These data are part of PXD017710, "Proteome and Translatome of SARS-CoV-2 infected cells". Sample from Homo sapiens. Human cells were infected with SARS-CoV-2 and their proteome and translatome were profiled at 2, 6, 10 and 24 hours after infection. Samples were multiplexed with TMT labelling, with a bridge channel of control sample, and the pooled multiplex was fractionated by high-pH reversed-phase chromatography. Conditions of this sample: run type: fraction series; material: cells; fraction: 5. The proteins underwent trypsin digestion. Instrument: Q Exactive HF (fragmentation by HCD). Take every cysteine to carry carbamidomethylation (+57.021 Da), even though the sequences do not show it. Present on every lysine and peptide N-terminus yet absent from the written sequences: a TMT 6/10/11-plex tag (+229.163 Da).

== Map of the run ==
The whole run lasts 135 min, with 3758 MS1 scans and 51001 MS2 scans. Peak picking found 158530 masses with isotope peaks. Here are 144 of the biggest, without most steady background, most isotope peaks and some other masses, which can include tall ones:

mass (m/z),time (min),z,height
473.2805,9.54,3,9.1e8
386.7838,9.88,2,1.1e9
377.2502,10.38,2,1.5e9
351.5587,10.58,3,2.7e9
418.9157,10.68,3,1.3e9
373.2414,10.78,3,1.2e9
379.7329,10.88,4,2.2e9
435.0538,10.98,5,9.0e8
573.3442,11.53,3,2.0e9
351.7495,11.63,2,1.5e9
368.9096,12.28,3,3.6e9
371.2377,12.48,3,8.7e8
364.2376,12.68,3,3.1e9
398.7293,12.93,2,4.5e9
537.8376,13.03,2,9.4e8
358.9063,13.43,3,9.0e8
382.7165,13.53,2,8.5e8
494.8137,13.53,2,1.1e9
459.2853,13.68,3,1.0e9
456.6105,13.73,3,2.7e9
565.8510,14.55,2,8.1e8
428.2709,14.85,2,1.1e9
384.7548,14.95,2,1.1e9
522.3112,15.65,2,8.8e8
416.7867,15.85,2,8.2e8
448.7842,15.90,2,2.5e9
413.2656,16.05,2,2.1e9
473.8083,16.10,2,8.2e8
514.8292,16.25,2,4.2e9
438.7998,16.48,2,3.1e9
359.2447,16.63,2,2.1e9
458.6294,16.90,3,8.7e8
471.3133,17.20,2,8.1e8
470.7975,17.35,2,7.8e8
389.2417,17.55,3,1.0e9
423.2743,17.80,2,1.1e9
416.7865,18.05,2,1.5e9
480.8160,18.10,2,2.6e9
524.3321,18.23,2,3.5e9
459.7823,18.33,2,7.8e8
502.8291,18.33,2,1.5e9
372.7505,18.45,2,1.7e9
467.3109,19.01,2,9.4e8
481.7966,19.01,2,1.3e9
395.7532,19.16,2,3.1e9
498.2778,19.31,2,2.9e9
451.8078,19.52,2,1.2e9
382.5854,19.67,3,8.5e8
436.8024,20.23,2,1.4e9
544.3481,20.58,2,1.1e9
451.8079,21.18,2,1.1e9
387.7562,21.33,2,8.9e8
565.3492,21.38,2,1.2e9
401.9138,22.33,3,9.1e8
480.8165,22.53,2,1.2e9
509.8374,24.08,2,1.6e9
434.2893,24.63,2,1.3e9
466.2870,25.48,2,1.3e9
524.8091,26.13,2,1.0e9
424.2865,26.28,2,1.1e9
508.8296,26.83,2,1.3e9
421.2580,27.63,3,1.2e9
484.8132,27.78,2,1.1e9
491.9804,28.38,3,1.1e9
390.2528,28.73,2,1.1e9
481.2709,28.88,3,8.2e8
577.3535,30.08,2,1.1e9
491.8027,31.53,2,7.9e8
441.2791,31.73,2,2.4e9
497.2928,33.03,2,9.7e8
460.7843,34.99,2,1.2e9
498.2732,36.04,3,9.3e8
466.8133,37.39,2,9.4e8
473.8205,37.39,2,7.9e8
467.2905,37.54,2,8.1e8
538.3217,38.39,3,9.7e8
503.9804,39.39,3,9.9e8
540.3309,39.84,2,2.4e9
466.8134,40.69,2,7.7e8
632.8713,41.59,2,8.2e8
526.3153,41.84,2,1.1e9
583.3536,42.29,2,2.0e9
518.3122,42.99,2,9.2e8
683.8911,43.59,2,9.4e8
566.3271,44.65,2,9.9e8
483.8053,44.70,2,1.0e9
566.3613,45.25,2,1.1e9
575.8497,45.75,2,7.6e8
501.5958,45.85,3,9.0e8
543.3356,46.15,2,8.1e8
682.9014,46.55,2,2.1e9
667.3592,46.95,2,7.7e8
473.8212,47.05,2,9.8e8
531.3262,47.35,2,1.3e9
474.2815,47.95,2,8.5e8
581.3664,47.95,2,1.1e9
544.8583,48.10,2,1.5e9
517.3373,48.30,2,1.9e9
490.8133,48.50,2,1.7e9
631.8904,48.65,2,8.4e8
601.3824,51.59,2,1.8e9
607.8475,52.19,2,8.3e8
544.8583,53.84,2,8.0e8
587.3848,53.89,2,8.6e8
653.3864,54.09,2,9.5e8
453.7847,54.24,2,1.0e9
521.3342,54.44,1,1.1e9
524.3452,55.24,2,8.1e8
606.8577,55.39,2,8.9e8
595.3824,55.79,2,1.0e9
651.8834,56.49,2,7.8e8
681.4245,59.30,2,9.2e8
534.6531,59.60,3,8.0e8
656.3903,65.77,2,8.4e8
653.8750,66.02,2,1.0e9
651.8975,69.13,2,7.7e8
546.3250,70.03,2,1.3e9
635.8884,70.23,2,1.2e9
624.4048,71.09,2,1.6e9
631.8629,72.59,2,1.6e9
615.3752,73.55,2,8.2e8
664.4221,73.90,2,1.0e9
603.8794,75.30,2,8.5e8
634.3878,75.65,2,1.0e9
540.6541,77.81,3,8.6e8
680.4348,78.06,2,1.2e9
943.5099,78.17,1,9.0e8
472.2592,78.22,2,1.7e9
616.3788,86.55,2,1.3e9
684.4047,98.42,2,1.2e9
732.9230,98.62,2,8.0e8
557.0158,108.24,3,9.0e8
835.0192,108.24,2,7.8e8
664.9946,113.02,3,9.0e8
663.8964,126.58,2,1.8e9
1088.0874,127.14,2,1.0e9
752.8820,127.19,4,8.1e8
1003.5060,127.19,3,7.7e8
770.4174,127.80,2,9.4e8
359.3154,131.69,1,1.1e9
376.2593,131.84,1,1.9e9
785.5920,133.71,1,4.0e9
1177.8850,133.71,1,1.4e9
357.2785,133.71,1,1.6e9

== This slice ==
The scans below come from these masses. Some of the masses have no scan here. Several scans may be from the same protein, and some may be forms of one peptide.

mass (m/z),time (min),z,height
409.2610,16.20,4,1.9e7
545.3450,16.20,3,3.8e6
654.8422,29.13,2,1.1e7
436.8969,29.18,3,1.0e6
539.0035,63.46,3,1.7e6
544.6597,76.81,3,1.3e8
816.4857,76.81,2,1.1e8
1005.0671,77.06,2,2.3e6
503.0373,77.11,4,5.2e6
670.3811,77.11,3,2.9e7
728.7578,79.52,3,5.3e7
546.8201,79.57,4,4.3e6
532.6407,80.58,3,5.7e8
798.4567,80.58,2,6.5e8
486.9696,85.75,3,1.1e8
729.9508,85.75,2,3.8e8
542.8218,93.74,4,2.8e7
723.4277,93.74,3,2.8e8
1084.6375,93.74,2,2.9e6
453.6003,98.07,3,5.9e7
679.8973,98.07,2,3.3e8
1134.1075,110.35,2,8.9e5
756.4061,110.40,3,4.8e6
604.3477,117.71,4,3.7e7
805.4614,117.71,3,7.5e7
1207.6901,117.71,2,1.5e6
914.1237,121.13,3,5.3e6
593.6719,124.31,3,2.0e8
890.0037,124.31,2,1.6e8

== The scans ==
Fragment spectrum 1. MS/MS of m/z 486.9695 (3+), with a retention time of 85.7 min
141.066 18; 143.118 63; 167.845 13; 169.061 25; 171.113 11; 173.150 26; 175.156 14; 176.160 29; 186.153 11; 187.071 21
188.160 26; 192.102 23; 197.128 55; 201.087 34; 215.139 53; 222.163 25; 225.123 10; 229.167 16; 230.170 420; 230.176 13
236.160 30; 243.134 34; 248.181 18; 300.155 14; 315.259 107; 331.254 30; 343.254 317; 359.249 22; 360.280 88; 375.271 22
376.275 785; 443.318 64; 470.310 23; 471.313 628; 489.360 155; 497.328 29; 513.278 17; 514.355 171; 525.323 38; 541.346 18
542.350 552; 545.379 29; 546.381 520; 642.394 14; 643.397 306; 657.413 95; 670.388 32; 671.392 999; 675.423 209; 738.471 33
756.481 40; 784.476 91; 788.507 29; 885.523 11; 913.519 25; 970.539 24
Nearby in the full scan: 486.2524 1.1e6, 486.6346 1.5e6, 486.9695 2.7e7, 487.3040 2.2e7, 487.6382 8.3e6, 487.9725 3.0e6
Labelled peaks: 376.275 (y1 +K), 489.360 (y2 +L), 546.381 (y3 +G), 675.423 (y4 +E), 788.507 (y5 +I), 343.254 (b1 +L), 471.313 (b2 +Q), 542.350 (b3 +A), 671.392 (b4 +E), 784.476 (b5 +I), 913.519 (b6 +E), 970.539 (b7 +G), 359.249 (y1-NH3), 657.413 (y4-H2O), 525.323 (b3-NH3), 315.259 (a1), 443.318 (a2), 514.355 (a3), 643.397 (a4), 756.481 (a5), 885.523 (a6), 143.118 (GL-CO internal), 169.061 (EG-H2O internal), 171.113 (GL internal), 187.071 (EG internal), 201.087 (AE internal), 215.139 (EI-CO internal), 225.123 (EI-H2O internal), 243.134 (EI internal), 300.155 (IEG internal), 230.170 (tag ion)
Call: LQAEIEGLK
Estimated confidence: very high, 99%
Also possible: none

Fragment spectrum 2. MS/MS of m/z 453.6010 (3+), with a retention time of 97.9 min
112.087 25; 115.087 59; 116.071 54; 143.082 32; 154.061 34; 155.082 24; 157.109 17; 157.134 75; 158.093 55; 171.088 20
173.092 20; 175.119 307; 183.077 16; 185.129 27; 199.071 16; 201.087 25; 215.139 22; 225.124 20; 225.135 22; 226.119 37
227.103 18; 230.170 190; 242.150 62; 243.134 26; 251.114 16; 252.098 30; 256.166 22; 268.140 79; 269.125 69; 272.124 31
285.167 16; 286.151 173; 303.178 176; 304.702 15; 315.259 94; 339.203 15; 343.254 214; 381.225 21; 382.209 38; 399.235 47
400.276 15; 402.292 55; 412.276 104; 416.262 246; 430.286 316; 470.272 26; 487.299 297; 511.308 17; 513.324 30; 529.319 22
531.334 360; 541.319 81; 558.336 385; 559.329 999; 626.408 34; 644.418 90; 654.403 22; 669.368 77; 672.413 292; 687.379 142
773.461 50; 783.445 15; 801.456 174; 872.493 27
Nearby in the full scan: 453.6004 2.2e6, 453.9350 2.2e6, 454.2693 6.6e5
Labelled peaks: 175.119 (y1 +R), 303.178 (y2 +Q), 416.262 (y3 +L), 487.299 (y4 +A), 558.336 (y5 +A), 687.379 (y6 +E), 343.254 (b1 +L), 430.286 (b2 +S), 559.329 (b3 +E), 672.413 (b4 +L), 801.456 (b5 +E), 872.493 (b6 +A), 157.109 (y1-H2O), 158.093 (y1-NH3), 285.167 (y2-H2O), 286.151 (y2-NH3), 399.235 (y3-NH3), 470.272 (y4-NH3), 669.368 (y6-H2O), 412.276 (b2-H2O), 541.319 (b3-H2O), 654.403 (b4-H2O), 783.445 (b5-H2O), 315.259 (a1), 402.292 (a2), 531.334 (a3), 644.418 (a4), 773.461 (a5), 115.087 (AA-CO internal), 143.082 (AA internal), 157.134 (AL-CO internal), 173.092 (EA-CO internal), 183.077 (EA-H2O internal), 185.129 (AL internal), 201.087 (EA internal), 215.139 (EL-CO internal), 225.124 (EL-H2O internal), 242.150 (LQ internal), 243.134 (EL internal), 256.166 (AAL internal), 272.124 (EAA internal), 112.087 (R-NH3 immonium), 230.170 (tag ion)
Call: LSELEAALQR
Estimated confidence: very high, 99%
Also possible: none

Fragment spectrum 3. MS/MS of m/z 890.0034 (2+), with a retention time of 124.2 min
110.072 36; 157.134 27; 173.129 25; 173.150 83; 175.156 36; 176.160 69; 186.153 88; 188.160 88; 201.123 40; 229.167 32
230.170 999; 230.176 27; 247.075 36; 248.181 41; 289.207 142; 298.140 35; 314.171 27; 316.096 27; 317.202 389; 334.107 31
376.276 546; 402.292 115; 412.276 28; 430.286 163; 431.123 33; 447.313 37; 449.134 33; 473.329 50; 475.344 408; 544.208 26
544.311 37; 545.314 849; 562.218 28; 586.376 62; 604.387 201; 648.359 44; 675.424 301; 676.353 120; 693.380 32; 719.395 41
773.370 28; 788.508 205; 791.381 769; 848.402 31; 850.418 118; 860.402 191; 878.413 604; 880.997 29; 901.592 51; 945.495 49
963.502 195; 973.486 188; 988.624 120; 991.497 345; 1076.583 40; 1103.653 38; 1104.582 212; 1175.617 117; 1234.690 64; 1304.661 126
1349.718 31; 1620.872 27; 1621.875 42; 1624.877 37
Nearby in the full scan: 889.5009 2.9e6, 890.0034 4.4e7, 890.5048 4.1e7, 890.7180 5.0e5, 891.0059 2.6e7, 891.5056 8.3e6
Labelled peaks: 376.276 (y1 +K), 475.344 (y2 +V), 604.387 (y3 +E), 675.424 (y4 +A), 788.508 (y5 +I), 901.592 (y6 +I), 988.624 (y7 +S), 1103.653 (y8 +D), 1234.690 (y9 +M), 1349.718 (y10 +D), 317.202 (b1 +S), 430.286 (b2 +L), 545.314 (b3 +D), 676.353 (b4 +M), 791.381 (b5 +D), 878.413 (b6 +S), 991.497 (b7 +I), 1104.582 (b8 +I), 1175.617 (b9 +A), 1304.661 (b10 +E), 586.376 (y3-H2O), 412.276 (b2-H2O), 773.370 (b5-H2O), 860.402 (b6-H2O), 973.486 (b7-H2O), 289.207 (a1), 402.292 (a2), 648.359 (a4), 850.418 (a6), 963.502 (a7), 1076.583 (a8), 880.997 (parent-H2O^2), 173.129 (SI-CO internal), 201.123 (SI internal), 247.075 (DM internal), 314.171 (IAE internal), 316.096 (MDS-H2O internal), 334.107 (MDS internal), 449.134 (DMDS internal), 230.170 (tag ion)
Call: SLDMDSIIAEVK
Estimated confidence: very high, 99%
Also possible: none

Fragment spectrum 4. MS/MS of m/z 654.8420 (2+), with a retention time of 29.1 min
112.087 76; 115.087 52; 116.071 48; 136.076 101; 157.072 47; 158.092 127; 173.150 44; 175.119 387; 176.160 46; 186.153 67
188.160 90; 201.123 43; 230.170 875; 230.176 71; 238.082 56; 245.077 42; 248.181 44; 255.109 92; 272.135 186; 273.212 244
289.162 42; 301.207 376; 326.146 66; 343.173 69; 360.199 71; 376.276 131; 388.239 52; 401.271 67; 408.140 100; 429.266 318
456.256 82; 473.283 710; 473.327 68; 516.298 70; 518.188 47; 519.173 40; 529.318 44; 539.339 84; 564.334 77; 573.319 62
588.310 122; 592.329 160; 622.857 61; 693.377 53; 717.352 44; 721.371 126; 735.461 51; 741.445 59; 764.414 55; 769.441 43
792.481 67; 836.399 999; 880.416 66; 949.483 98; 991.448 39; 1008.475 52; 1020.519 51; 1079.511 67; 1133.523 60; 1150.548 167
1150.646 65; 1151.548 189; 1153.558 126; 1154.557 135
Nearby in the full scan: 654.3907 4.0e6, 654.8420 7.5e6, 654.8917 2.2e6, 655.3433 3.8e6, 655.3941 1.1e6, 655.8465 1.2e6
Labelled peaks: 175.119 (y1 +R), 289.162 (y2 +N), 360.199 (y3 +A), 473.283 (y4 +I), 588.310 (y5 +D), 717.352 (y6 +E), 880.416 (y7 +Y), 1008.475 (y8 +Q), 301.207 (b1 +A), 429.266 (b2 +Q), 592.329 (b3 +Y), 721.371 (b4 +E), 836.399 (b5 +D), 949.483 (b6 +I), 1020.519 (b7 +A), 158.092 (y1-NH3), 272.135 (y2-NH3), 343.173 (y3-NH3), 456.256 (y4-NH3), 991.448 (y8-NH3), 273.212 (a1), 401.271 (a2), 564.334 (a3), 693.377 (a4), 245.077 (ED internal), 408.140 (YED internal), 112.087 (R-NH3 immonium), 136.076 (Y immonium), 230.170 (tag ion)
Call: AQYEDIANR
Estimated confidence: very high, 99%
Also possible: none
Further peaks fit a co-eluting peptide: ASQGPVYK, 2+, precursor 654.39. Ions: 376.276 (y1), 388.239 (b2), 516.298 (b3), 539.339 (y2), 573.319 (b4), 735.461 (y4), 769.441 (b6), 792.481 (y5)

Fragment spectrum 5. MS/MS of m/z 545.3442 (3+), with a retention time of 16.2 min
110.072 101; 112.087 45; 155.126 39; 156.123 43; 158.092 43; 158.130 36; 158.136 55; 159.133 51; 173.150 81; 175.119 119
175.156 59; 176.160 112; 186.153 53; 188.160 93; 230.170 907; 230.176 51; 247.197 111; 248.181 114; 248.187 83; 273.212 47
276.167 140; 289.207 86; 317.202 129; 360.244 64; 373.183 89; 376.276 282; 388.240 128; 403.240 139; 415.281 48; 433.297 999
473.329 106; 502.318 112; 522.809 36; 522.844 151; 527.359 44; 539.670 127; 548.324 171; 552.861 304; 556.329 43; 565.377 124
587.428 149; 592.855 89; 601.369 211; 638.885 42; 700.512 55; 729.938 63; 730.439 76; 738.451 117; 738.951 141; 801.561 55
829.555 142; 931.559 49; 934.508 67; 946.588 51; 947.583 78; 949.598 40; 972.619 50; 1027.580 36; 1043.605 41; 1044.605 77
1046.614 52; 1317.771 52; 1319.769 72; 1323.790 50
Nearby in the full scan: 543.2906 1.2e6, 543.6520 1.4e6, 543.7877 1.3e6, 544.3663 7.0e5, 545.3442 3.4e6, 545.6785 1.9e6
Labelled peaks: 376.276 (y1 +K), 433.297 (y2 +G), 548.324 (y3 +D), 403.240 (y5^2 +TR), 934.508 (y6 +E), 587.428 (b1 +K), 700.512 (b2 +I), 829.555 (b3 +E), 415.281 (b3^2), 601.369 (b6^2 +TRD), 592.855 (b6-NH3^2), 801.561 (a3), 539.670 (parent-NH3^3), 373.183 (TRD internal), 112.087 (R-NH3 immonium), 230.170 (tag ion)
Call: KIETRDGK
Estimated confidence: very high, 98%
Also possible: none

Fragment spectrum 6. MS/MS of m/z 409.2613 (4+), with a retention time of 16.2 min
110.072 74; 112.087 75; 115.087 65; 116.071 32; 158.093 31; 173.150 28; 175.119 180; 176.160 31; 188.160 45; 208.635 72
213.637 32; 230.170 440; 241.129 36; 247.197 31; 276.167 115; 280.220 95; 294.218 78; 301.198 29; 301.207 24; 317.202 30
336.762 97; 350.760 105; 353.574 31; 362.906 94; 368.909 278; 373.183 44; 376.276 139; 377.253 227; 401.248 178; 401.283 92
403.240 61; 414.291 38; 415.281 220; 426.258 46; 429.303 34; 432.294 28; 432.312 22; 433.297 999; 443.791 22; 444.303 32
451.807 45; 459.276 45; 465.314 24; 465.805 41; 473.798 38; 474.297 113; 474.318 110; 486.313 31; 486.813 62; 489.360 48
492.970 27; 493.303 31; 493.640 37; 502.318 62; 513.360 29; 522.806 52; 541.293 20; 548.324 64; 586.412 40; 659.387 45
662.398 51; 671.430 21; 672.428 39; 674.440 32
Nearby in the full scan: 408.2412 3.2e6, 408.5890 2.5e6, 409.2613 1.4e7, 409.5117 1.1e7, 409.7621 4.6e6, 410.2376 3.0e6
Same neutral mass as scan 5, at another charge and at about the same time. The peaks in common include that scan's b3^2, y1, y2, y3 and y5^2.
Labelled peaks: 376.276 (y1 +K), 433.297 (y2 +G), 548.324 (y3 +D), 403.240 (y5^2 +TR), 294.218 (b1^2 +K), 350.760 (b2^2 +I), 415.281 (b3^2 +E), 465.805 (b4^2 +T), 362.906 (b5^3 +R), 401.248 (b6^3 +D), 373.183 (TRD internal), 112.087 (R-NH3 immonium), 230.170 (tag ion)
Call: KIETRDGK
Estimated confidence: very high, 99%
Also possible: none

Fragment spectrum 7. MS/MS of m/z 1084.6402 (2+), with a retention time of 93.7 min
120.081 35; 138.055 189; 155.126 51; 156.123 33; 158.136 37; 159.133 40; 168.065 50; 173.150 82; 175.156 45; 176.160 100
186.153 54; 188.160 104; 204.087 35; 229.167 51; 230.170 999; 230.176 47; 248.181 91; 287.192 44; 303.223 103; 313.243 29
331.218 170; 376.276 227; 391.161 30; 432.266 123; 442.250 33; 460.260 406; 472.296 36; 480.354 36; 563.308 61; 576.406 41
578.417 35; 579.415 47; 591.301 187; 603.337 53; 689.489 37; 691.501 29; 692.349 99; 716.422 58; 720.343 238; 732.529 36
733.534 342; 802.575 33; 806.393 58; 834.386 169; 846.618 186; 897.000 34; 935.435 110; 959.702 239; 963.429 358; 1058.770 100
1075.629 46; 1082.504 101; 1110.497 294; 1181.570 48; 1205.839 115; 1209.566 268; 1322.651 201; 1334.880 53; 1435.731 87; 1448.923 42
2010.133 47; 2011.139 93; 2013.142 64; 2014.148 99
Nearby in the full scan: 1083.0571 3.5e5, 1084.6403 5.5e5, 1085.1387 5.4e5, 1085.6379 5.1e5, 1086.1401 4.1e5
Labelled peaks: 376.276 (y1 +K), 733.534 (y2 +K), 846.618 (y3 +I), 959.702 (y4 +L), 1058.770 (y5 +V), 1205.839 (y6 +F), 1334.880 (y7 +E), 1448.923 (y8 +N), 331.218 (b1 +T), 460.260 (b2 +E), 591.301 (b3 +M), 720.343 (b4 +E), 834.386 (b5 +N), 963.429 (b6 +E), 1110.497 (b7 +F), 1209.566 (b8 +V), 1322.651 (b9 +L), 1435.731 (b10 +I), 897.000 (b11^2 +K), 442.250 (b2-H2O), 303.223 (a1), 432.266 (a2), 563.308 (a3), 692.349 (a4), 806.393 (a5), 935.435 (a6), 1082.504 (a7), 1181.570 (a8), 1075.629 (parent-H2O^2), 391.161 (NEF internal), 120.081 (F immonium), 230.170 (tag ion)
Call: TEMENEFVLIKK
Estimated confidence: very high, 99%
Also possible: none

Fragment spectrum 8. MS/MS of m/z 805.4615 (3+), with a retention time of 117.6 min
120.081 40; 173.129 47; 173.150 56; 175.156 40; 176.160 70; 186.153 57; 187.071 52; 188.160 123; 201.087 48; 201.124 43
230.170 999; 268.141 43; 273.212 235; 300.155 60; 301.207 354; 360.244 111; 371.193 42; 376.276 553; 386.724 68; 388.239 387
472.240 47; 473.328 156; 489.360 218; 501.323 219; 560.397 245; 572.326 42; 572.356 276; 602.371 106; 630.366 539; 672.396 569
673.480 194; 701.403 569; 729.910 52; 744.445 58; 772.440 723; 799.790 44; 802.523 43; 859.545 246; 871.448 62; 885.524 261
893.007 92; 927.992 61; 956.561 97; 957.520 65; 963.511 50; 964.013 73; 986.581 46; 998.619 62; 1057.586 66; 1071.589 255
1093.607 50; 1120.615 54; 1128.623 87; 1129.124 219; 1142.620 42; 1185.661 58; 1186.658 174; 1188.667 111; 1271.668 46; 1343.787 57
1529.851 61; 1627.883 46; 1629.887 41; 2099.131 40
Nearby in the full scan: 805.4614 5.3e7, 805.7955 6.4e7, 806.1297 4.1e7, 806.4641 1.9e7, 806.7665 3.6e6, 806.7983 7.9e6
Labelled peaks: 376.276 (y1 +K), 489.360 (y2 +I), 560.397 (y3 +A), 673.480 (y4 +L), 802.523 (y5 +E), 859.545 (y6 +G), 572.356 (y8^2 +QR), 1343.787 (y10 +AE), 672.396 (y10^2), 729.910 (y11^2 +D), 1529.851 (y12 +A), 893.007 (y15^2 +AAI), 957.520 (y16^2 +E), 1057.586 (y18^2 +SL), 301.207 (b1 +A), 388.239 (b2 +S), 501.323 (b3 +L), 630.366 (b4 +E), 701.403 (b5 +A), 772.440 (b6 +A), 885.524 (b7 +I), 956.561 (b8 +A), 1071.589 (b9 +D), 1142.620 (b10 +A), 1271.668 (b11 +E), 871.448 (b15^2), 927.992 (b16^2 +L), 963.511 (b17^2 +A), 998.619 (y7-NH3), 273.212 (a1), 360.244 (a2), 473.328 (a3), 602.371 (a4), 744.445 (a6), 799.790 (parent-NH3^3), 173.129 (SL-CO internal), 187.071 (AD internal), 201.087 (EA internal), 201.124 (SL internal), 300.155 (IAD internal), 371.193 (AIAD internal), 230.170 (tag ion), 964.013 (b17^2+i)
Call: ASLEAAIADAEQRGELAIK
Estimated confidence: very high, 99%
Also possible: none

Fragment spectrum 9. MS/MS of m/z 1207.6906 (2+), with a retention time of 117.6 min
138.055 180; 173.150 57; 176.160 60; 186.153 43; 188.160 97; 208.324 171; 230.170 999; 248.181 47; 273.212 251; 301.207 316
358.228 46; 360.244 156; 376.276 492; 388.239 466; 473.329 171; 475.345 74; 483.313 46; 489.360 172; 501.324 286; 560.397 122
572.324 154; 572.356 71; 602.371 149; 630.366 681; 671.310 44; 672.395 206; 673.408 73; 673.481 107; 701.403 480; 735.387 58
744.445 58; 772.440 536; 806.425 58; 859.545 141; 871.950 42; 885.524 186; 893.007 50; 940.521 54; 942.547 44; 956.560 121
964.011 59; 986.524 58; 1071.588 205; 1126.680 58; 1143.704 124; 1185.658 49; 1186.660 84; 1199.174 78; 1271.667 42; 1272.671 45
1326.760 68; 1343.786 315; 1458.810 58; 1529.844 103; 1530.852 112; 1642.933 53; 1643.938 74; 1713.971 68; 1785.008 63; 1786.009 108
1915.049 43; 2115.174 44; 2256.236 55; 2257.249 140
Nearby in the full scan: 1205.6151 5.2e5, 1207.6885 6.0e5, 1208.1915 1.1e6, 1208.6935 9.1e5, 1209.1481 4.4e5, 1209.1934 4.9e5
Same neutral mass as scan 8, in a different charge state and at about the same time. Shared peaks include scan 8's y2, y3, y4, y6, y10, y10^2, y12 and y15^2.
Labelled peaks: 376.276 (y1 +K), 489.360 (y2 +I), 560.397 (y3 +A), 673.481 (y4 +L), 859.545 (y6 +GE), 1143.704 (y8 +QR), 1343.786 (y10 +AE), 672.395 (y10^2), 1458.810 (y11 +D), 1529.844 (y12 +A), 1642.933 (y13 +I), 1713.971 (y14 +A), 1785.008 (y15 +A), 893.007 (y15^2), 301.207 (b1 +A), 388.239 (b2 +S), 501.324 (b3 +L), 630.366 (b4 +E), 701.403 (b5 +A), 772.440 (b6 +A), 885.524 (b7 +I), 956.560 (b8 +A), 1071.588 (b9 +D), 1271.667 (b11 +AE), 1126.680 (y8-NH3), 1326.760 (y10-NH3), 483.313 (b3-H2O), 273.212 (a1), 360.244 (a2), 473.329 (a3), 602.371 (a4), 673.408 (a5), 744.445 (a6), 1199.174 (parent-NH3^2), 230.170 (tag ion), 1272.671 (b11+i), 1530.852 (y12+i), 1643.938 (y13+i), 1786.009 (y15+i)
Call: ASLEAAIADAEQRGELAIK
Estimated confidence: very high, 99%
Also possible: none

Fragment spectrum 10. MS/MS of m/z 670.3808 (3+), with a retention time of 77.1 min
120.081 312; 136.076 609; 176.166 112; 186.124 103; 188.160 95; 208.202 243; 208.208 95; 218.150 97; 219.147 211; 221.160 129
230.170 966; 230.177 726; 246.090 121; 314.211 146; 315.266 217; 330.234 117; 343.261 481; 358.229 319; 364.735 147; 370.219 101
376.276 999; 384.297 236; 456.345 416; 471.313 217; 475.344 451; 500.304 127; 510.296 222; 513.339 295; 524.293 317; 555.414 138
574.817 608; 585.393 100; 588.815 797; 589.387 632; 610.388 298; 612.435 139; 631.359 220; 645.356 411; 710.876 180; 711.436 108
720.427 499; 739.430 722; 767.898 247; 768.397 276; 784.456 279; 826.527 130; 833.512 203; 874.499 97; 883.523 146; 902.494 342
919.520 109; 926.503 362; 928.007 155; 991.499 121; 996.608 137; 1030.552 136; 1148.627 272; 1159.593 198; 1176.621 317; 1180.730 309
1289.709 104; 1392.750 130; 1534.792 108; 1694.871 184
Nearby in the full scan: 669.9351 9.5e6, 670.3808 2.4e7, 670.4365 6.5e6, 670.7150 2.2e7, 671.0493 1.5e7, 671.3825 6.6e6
Labelled peaks: 376.276 (y1 +K), 475.344 (y2 +V), 589.387 (y3 +N), 720.427 (y4 +M), 833.512 (y5 +L), 358.229 (b1 +Q), 471.313 (b2 +L), 314.211 (b3^2 +R), 919.520 (b5 +EY), 524.293 (b6^2 +Q), 1176.621 (b7 +E), 588.815 (b7^2), 1289.709 (b8 +L), 645.356 (b8^2), 710.876 (b9^2 +M), 1534.792 (b10 +N), 767.898 (b10^2), 610.388 (b3-NH3), 739.430 (b4-NH3), 370.219 (b4-NH3^2), 902.494 (b5-NH3), 1030.552 (b6-NH3), 1159.593 (b7-NH3), 330.234 (a1), 1148.627 (a7), 246.090 (MN internal), 136.076 (Y immonium), 230.170 (tag ion), 768.397 (b10^2+i)
Call: QLREYQELMNVK
Estimated confidence: very high, 99%
Also possible: none

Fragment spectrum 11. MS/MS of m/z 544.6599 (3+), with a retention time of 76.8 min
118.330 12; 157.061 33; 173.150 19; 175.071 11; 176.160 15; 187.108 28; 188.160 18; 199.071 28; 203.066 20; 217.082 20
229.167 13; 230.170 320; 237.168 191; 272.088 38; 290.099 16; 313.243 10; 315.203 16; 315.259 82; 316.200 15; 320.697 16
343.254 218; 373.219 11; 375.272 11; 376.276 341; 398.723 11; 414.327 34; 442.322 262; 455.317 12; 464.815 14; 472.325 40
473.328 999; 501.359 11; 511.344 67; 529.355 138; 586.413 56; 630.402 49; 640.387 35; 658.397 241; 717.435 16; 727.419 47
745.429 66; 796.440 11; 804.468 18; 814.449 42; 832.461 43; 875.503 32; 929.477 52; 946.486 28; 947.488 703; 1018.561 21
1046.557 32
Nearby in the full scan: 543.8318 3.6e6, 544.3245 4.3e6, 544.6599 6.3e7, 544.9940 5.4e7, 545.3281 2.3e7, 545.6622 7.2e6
Labelled peaks: 376.276 (y1 +K), 473.328 (y2 +P), 237.168 (y2^2), 586.413 (y3 +L), 343.254 (b1 +L), 442.322 (b2 +V), 529.355 (b3 +S), 658.397 (b4 +E), 745.429 (b5 +S), 832.461 (b6 +S), 947.488 (b7 +D), 1046.557 (b8 +V), 455.317 (y2-H2O), 511.344 (b3-H2O), 640.387 (b4-H2O), 727.419 (b5-H2O), 814.449 (b6-H2O), 929.477 (b7-H2O), 315.259 (a1), 414.327 (a2), 501.359 (a3), 630.402 (a4), 717.435 (a5), 804.468 (a6), 1018.561 (a8), 157.061 (SS-H2O internal), 175.071 (SS internal), 187.108 (VS internal), 199.071 (SE-H2O internal), 203.066 (SD internal), 217.082 (SE internal), 272.088 (SSD-H2O internal), 290.099 (SSD internal), 230.170 (tag ion)
Call: LVSESSDVLPK
Estimated confidence: very high, 99%
Also possible: none

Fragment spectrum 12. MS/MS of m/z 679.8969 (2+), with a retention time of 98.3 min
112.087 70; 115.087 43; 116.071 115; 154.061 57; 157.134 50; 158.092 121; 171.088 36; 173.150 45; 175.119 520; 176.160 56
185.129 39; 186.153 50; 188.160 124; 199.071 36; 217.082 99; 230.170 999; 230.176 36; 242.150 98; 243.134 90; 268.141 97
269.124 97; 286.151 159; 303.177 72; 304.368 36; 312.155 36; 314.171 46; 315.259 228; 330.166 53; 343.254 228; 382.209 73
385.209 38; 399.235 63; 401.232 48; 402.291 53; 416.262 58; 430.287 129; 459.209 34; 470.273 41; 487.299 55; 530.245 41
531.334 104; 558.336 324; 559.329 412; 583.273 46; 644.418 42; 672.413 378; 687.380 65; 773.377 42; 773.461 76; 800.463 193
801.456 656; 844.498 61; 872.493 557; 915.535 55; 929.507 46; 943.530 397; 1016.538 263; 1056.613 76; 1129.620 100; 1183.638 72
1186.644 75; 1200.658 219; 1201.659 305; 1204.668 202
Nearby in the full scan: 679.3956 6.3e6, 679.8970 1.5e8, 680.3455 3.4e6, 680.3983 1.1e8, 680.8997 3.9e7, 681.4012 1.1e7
Same neutral mass as scan 2, at another charge and at about the same time. Recurring here: that scan's b5, b6, y1, y2, y3, y4, y5 and y6.
Labelled peaks: 175.119 (y1 +R), 303.177 (y2 +Q), 416.262 (y3 +L), 487.299 (y4 +A), 558.336 (y5 +A), 687.380 (y6 +E), 800.463 (y7 +L), 929.507 (y8 +E), 1016.538 (y9 +S), 343.254 (b1 +L), 430.287 (b2 +S), 559.329 (b3 +E), 672.413 (b4 +L), 801.456 (b5 +E), 872.493 (b6 +A), 943.530 (b7 +A), 1056.613 (b8 +L), 158.092 (y1-NH3), 286.151 (y2-NH3), 399.235 (y3-NH3), 470.273 (y4-NH3), 315.259 (a1), 402.291 (a2), 531.334 (a3), 644.418 (a4), 773.461 (a5), 844.498 (a6), 915.535 (a7), 157.134 (AL-CO internal), 185.129 (AL internal), 199.071 (SE-H2O internal), 217.082 (SE internal), 242.150 (LQ internal), 243.134 (EL internal), 312.155 (SEL-H2O internal), 314.171 (LEA internal), 330.166 (SEL internal), 385.209 (LEAA internal), 459.209 (SELE internal), 112.087 (R-NH3 immonium), 230.170 (tag ion)
Call: LSELEAALQR
Estimated confidence: very high, 99%
Also possible: none

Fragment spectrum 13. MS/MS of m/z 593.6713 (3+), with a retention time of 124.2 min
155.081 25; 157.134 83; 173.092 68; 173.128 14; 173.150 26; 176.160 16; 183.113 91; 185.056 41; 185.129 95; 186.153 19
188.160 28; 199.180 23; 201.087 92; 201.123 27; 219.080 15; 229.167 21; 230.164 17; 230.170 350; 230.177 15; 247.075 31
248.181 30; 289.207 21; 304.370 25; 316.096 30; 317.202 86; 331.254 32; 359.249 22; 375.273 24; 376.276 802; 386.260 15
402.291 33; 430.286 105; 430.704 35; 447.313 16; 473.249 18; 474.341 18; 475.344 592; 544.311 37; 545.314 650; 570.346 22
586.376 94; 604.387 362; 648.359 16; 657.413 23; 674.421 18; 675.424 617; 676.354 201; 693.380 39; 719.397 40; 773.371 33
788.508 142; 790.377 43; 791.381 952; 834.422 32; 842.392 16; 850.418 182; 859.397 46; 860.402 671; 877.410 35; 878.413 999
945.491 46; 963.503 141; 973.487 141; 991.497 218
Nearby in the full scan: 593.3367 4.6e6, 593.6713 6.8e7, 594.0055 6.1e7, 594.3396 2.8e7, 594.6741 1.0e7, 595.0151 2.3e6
Same neutral mass as scan 3, in a different charge state and at about the same time. Recurring here: scan 3's b5, b6, b7, y1, y2, y3, y4 and y5.
Labelled peaks: 376.276 (y1 +K), 475.344 (y2 +V), 604.387 (y3 +E), 675.424 (y4 +A), 788.508 (y5 +I), 317.202 (b1 +S), 430.286 (b2 +L), 545.314 (b3 +D), 676.354 (b4 +M), 791.381 (b5 +D), 878.413 (b6 +S), 991.497 (b7 +I), 359.249 (y1-NH3), 586.376 (y3-H2O), 657.413 (y4-H2O), 773.371 (b5-H2O), 860.402 (b6-H2O), 973.487 (b7-H2O), 289.207 (a1), 402.291 (a2), 648.359 (a4), 850.418 (a6), 963.503 (a7), 157.134 (IA-CO internal), 173.092 (AE-CO internal), 173.128 (SI-CO internal), 183.113 (SI-H2O internal), 185.129 (IA internal), 201.087 (AE internal), 201.123 (SI internal), 219.080 (DM-CO internal), 247.075 (DM internal), 230.170 (tag ion)
Call: SLDMDSIIAEVK
Estimated confidence: very high, 99%
Also possible: none

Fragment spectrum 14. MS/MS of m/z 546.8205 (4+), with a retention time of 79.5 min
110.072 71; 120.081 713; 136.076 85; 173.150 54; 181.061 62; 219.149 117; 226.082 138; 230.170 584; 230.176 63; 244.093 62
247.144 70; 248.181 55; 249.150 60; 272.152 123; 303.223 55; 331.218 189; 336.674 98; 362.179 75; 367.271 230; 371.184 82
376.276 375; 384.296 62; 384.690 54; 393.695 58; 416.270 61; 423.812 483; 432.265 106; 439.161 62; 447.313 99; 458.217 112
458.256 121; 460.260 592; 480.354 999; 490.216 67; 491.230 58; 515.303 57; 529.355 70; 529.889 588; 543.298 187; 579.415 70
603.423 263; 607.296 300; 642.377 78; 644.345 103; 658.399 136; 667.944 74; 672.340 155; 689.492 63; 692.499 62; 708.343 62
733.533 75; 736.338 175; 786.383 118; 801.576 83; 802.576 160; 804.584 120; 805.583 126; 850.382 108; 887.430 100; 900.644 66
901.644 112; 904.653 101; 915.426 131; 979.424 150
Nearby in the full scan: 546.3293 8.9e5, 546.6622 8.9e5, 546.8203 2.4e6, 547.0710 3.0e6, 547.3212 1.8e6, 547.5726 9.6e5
Against scan 7, the neutral mass is about 15.99 Da heavier. Shared peaks include that scan's b1, b2, y1 and y2. Moved by the same mass: that scan's b3 to 607.296, b4 to 736.338, b5 to 850.382, b6 to 979.424.
Labelled peaks: 376.276 (y1 +K), 733.533 (y2 +K), 367.271 (y2^2), 423.812 (y3^2 +I), 480.354 (y4^2 +L), 529.889 (y5^2 +V), 603.423 (y6^2 +F), 667.944 (y7^2 +E), 331.218 (b1 +T), 460.260 (b2 +E), 607.296 (b3 +M[Oxidation]), 736.338 (b4 +E), 850.382 (b5 +N), 979.424 (b6 +E), 543.298 (b3-CH4SO), 672.340 (b4-CH4SO), 786.383 (b5-CH4SO), 915.426 (b6-CH4SO), 303.223 (a1), 432.265 (a2), 708.343 (a4), 219.149 (FV-CO internal), 226.082 (EN-H2O internal), 244.093 (EN internal), 247.144 (FV internal), 120.081 (F immonium), 230.170 (tag ion)
Call: TEM[Oxidation]ENEFVLIKK
Estimated confidence: very high, 99%
Also possible: none

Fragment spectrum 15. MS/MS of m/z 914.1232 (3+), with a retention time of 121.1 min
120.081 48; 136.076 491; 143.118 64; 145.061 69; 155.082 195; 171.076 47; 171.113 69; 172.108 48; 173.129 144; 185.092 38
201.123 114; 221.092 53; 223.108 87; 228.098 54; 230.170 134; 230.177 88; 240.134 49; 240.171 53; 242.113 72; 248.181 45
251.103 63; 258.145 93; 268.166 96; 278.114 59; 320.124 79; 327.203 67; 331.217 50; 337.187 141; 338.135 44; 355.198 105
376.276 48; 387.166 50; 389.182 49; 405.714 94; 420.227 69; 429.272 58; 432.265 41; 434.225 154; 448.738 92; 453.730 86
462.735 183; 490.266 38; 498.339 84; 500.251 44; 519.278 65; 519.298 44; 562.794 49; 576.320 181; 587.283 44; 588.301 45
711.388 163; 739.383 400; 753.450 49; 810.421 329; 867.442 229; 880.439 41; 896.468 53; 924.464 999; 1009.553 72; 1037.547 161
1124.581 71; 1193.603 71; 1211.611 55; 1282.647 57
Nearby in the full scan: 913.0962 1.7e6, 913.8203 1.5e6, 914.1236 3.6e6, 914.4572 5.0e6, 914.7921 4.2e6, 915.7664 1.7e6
Labelled peaks: 880.439 (y9), 331.217 (b1 +T), 432.265 (b2 +T), 519.298 (b3 +S), 576.320 (b4 +G), 739.383 (b5 +Y), 810.421 (b6 +A), 867.442 (b7 +G), 924.464 (b8 +G), 1037.547 (b9 +L), 1124.581 (b10 +S), 1211.611 (b11 +S), 1282.647 (b12 +A), 145.061 (y2-H2O), 258.145 (y3-H2O), 1193.603 (b11-H2O), 711.388 (a5), 896.468 (a8), 1009.553 (a9), 143.118 (GL-CO internal), 155.082 (PG internal), 171.113 (GL internal), 173.129 (LS-CO internal), 185.092 (SP internal), 201.123 (LS internal), 221.092 (GY internal), 223.108 (SY-CO internal), 242.113 (SPG internal), 251.103 (SY internal), 268.166 (PGL internal), 278.114 (YGG internal), 320.124 (SYS-H2O internal), 338.135 (SYS internal), 355.198 (SPGL internal), 136.076 (Y immonium), 230.170 (tag ion)
Call: TTSGYAGGLSSAYGGLTSPGLSYSLGS
Estimated confidence: very high, 99%
Also possible: none

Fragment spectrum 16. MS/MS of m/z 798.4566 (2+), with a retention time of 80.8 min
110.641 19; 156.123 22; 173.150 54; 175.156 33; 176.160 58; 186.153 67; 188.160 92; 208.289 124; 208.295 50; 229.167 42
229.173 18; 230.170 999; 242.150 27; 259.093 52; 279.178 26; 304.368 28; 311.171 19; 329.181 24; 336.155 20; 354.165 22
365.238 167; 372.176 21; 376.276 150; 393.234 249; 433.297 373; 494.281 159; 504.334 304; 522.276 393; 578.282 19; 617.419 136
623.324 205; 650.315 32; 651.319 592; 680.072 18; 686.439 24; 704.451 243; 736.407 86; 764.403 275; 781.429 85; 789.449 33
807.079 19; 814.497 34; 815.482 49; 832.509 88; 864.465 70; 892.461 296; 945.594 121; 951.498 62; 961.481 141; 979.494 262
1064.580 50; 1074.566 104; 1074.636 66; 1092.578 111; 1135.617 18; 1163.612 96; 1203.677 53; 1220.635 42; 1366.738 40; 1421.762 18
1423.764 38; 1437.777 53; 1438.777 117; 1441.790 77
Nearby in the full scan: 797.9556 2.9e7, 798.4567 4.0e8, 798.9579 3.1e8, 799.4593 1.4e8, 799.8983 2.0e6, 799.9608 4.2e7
Labelled peaks: 376.276 (y1 +K), 433.297 (y2 +G), 504.334 (y3 +A), 617.419 (y4 +L), 704.451 (y5 +S), 832.509 (y6 +Q), 945.594 (y7 +L), 1074.636 (y8 +E), 1203.677 (y9 +E), 393.234 (b1 +Y), 522.276 (b2 +E), 651.319 (b3 +E), 764.403 (b4 +L), 892.461 (b5 +Q), 979.494 (b6 +S), 1092.578 (b7 +L), 1163.612 (b8 +A), 1220.635 (b9 +G), 686.439 (y5-H2O), 814.497 (y6-H2O), 815.482 (y6-NH3), 961.481 (b6-H2O), 1074.566 (b7-H2O), 365.238 (a1), 494.281 (a2), 623.324 (a3), 736.407 (a4), 864.465 (a5), 951.498 (a6), 1064.580 (a7), 1135.617 (a8), 789.449 (parent-H2O^2), 242.150 (LQ internal), 259.093 (EE internal), 311.171 (LQS-H2O internal), 329.181 (LQS internal), 354.165 (EEL-H2O internal), 372.176 (EEL internal), 230.170 (tag ion)
Call: YEELQSLAGK
Estimated confidence: very high, 99%
Also possible: none

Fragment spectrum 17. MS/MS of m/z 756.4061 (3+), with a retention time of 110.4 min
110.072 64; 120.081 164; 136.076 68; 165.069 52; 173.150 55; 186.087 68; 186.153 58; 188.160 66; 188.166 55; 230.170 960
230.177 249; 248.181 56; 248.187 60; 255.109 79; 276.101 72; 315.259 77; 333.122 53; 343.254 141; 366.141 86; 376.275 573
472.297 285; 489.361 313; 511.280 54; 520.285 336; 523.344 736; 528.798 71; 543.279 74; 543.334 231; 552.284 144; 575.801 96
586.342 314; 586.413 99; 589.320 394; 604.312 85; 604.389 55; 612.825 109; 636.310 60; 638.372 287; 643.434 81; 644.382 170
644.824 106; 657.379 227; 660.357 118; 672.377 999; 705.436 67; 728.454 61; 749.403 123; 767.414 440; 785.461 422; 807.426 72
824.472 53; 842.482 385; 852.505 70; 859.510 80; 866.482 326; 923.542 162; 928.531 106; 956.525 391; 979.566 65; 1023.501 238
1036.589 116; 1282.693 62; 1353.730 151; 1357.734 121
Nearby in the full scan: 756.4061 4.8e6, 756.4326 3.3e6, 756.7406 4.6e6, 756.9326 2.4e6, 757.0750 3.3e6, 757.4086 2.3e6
Labelled peaks: 376.275 (y1 +K), 523.344 (y2 +F), 638.372 (y3 +D), 767.414 (y4 +E), 866.482 (y5 +V), 979.566 (y6 +L), 1036.589 (y7 +G), 343.254 (b1 +L), 472.297 (b2 +E), 543.334 (b3 +A), 672.377 (b4 +E), 785.461 (b5 +L), 842.482 (b6 +G), 956.525 (b7 +N), 749.403 (y4-H2O), 824.472 (b6-H2O), 315.259 (a1), 644.382 (a4), 928.531 (a7), 186.087 (QG internal), 276.101 (M[Oxidation]Q internal), 333.122 (M[Oxidation]QG internal), 120.081 (F immonium), 230.170 (tag ion)
Call: LEAELGNM[Oxidation]QGLVEDFK
Estimated confidence: very high, 99%
Also possible: none

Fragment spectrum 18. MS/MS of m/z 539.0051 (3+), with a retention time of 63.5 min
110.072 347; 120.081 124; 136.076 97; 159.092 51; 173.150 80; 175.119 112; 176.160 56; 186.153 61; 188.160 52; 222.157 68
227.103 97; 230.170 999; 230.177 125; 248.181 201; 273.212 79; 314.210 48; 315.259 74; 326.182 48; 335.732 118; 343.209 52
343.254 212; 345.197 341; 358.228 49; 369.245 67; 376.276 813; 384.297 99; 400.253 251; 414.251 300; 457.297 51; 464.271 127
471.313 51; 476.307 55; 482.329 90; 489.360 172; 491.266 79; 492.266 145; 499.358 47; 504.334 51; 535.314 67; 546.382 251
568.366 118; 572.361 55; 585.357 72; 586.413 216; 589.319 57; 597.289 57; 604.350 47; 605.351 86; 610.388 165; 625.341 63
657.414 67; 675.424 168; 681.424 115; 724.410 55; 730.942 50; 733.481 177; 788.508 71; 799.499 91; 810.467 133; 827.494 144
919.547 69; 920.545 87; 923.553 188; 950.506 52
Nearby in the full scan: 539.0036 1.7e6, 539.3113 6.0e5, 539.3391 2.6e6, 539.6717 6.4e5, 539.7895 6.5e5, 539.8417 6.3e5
Compared with scan 1, this peptide measures about 156.11 Da heavier. Shared peaks include scan 1's y1, y2, y3, y4 and y5. Shifted by that mass: that scan's b1 to 499.358 (b2 here), b4 to 827.494 (b5 here).
Labelled peaks: 376.276 (y1 +K), 489.360 (y2 +L), 546.382 (y3 +G), 675.424 (y4 +E), 788.508 (y5 +I), 499.358 (b2 +RL), 314.210 (b3^2 +Q), 827.494 (b5 +AE), 414.251 (b5^2), 535.314 (b7^2 +IE), 657.414 (y4-H2O), 482.329 (b2-NH3), 610.388 (b3-NH3), 681.424 (b4-NH3), 810.467 (b5-NH3), 923.553 (b6-NH3), 799.499 (a5), 230.170 (tag ion)
Call: RLQAEIEGLK
Estimated confidence: very high, 99%
Also possible: none

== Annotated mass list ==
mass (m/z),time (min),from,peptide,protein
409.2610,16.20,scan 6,KIETRDGK,KRT8 (or a close relative)
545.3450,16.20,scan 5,KIETRDGK,KRT8 (or a close relative)
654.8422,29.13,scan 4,AQYEDIANR,KRT8 (or a close relative)
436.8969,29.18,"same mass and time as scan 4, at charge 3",AQYEDIANR,KRT8 (or a close relative)
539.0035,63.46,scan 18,RLQAEIEGLK,KRT8 (or a close relative)
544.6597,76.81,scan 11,LVSESSDVLPK,KRT8 (or a close relative)
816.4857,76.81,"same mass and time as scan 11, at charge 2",LVSESSDVLPK,KRT8 (or a close relative)
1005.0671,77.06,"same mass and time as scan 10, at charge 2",QLREYQELMNVK,KRT8 (or a close relative)
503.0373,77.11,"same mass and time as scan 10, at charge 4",QLREYQELMNVK,KRT8 (or a close relative)
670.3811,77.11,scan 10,QLREYQELMNVK,KRT8 (or a close relative)
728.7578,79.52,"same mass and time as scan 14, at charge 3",TEM[Oxidation]ENEFVLIKK,KRT8 (or a close relative)
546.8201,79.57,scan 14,TEM[Oxidation]ENEFVLIKK,KRT8 (or a close relative)
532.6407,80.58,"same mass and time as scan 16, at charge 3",YEELQSLAGK,KRT8 (or a close relative)
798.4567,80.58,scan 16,YEELQSLAGK,KRT8 (or a close relative)
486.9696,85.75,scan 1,LQAEIEGLK,KRT8 (or a close relative)
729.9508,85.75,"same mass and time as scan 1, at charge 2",LQAEIEGLK,KRT8 (or a close relative)
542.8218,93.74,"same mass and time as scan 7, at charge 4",TEMENEFVLIKK,KRT8 (or a close relative)
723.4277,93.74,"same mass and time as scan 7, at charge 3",TEMENEFVLIKK,KRT8 (or a close relative)
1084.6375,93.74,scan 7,TEMENEFVLIKK,KRT8 (or a close relative)
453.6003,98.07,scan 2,LSELEAALQR,KRT8 (or a close relative)
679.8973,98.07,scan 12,LSELEAALQR,KRT8 (or a close relative)
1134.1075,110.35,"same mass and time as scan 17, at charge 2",LEAELGNM[Oxidation]QGLVEDFK,KRT8 (or a close relative)
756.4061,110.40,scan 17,LEAELGNM[Oxidation]QGLVEDFK,KRT8 (or a close relative)
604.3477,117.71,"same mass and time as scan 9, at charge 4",ASLEAAIADAEQRGELAIK,KRT8 (or a close relative)
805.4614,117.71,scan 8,ASLEAAIADAEQRGELAIK,KRT8 (or a close relative)
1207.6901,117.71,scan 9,ASLEAAIADAEQRGELAIK,KRT8 (or a close relative)
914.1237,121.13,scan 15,TTSGYAGGLSSAYGGLTSPGLSYSLGS,KRT8 (or a close relative)
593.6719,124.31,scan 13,SLDMDSIIAEVK,KRT8 (or a close relative)
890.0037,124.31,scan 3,SLDMDSIIAEVK,KRT8 (or a close relative)

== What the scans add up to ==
- Scans 1, 2, 3, 4, 5, 6, 7, 8, 9, 10, 11, 12, 13, 14, 15, 16, 17 and 18: 13 peptides of Keratin, type II cytoskeletal 8 (KRT8, P05787). These scans cover residues 161-176, 187-198, 253-273, 286-295, 316-325, 329-347, 353-362, 370-381, 415-441 and 465-483 of its 483 residues. 1 of the peptides could also come from a close relative.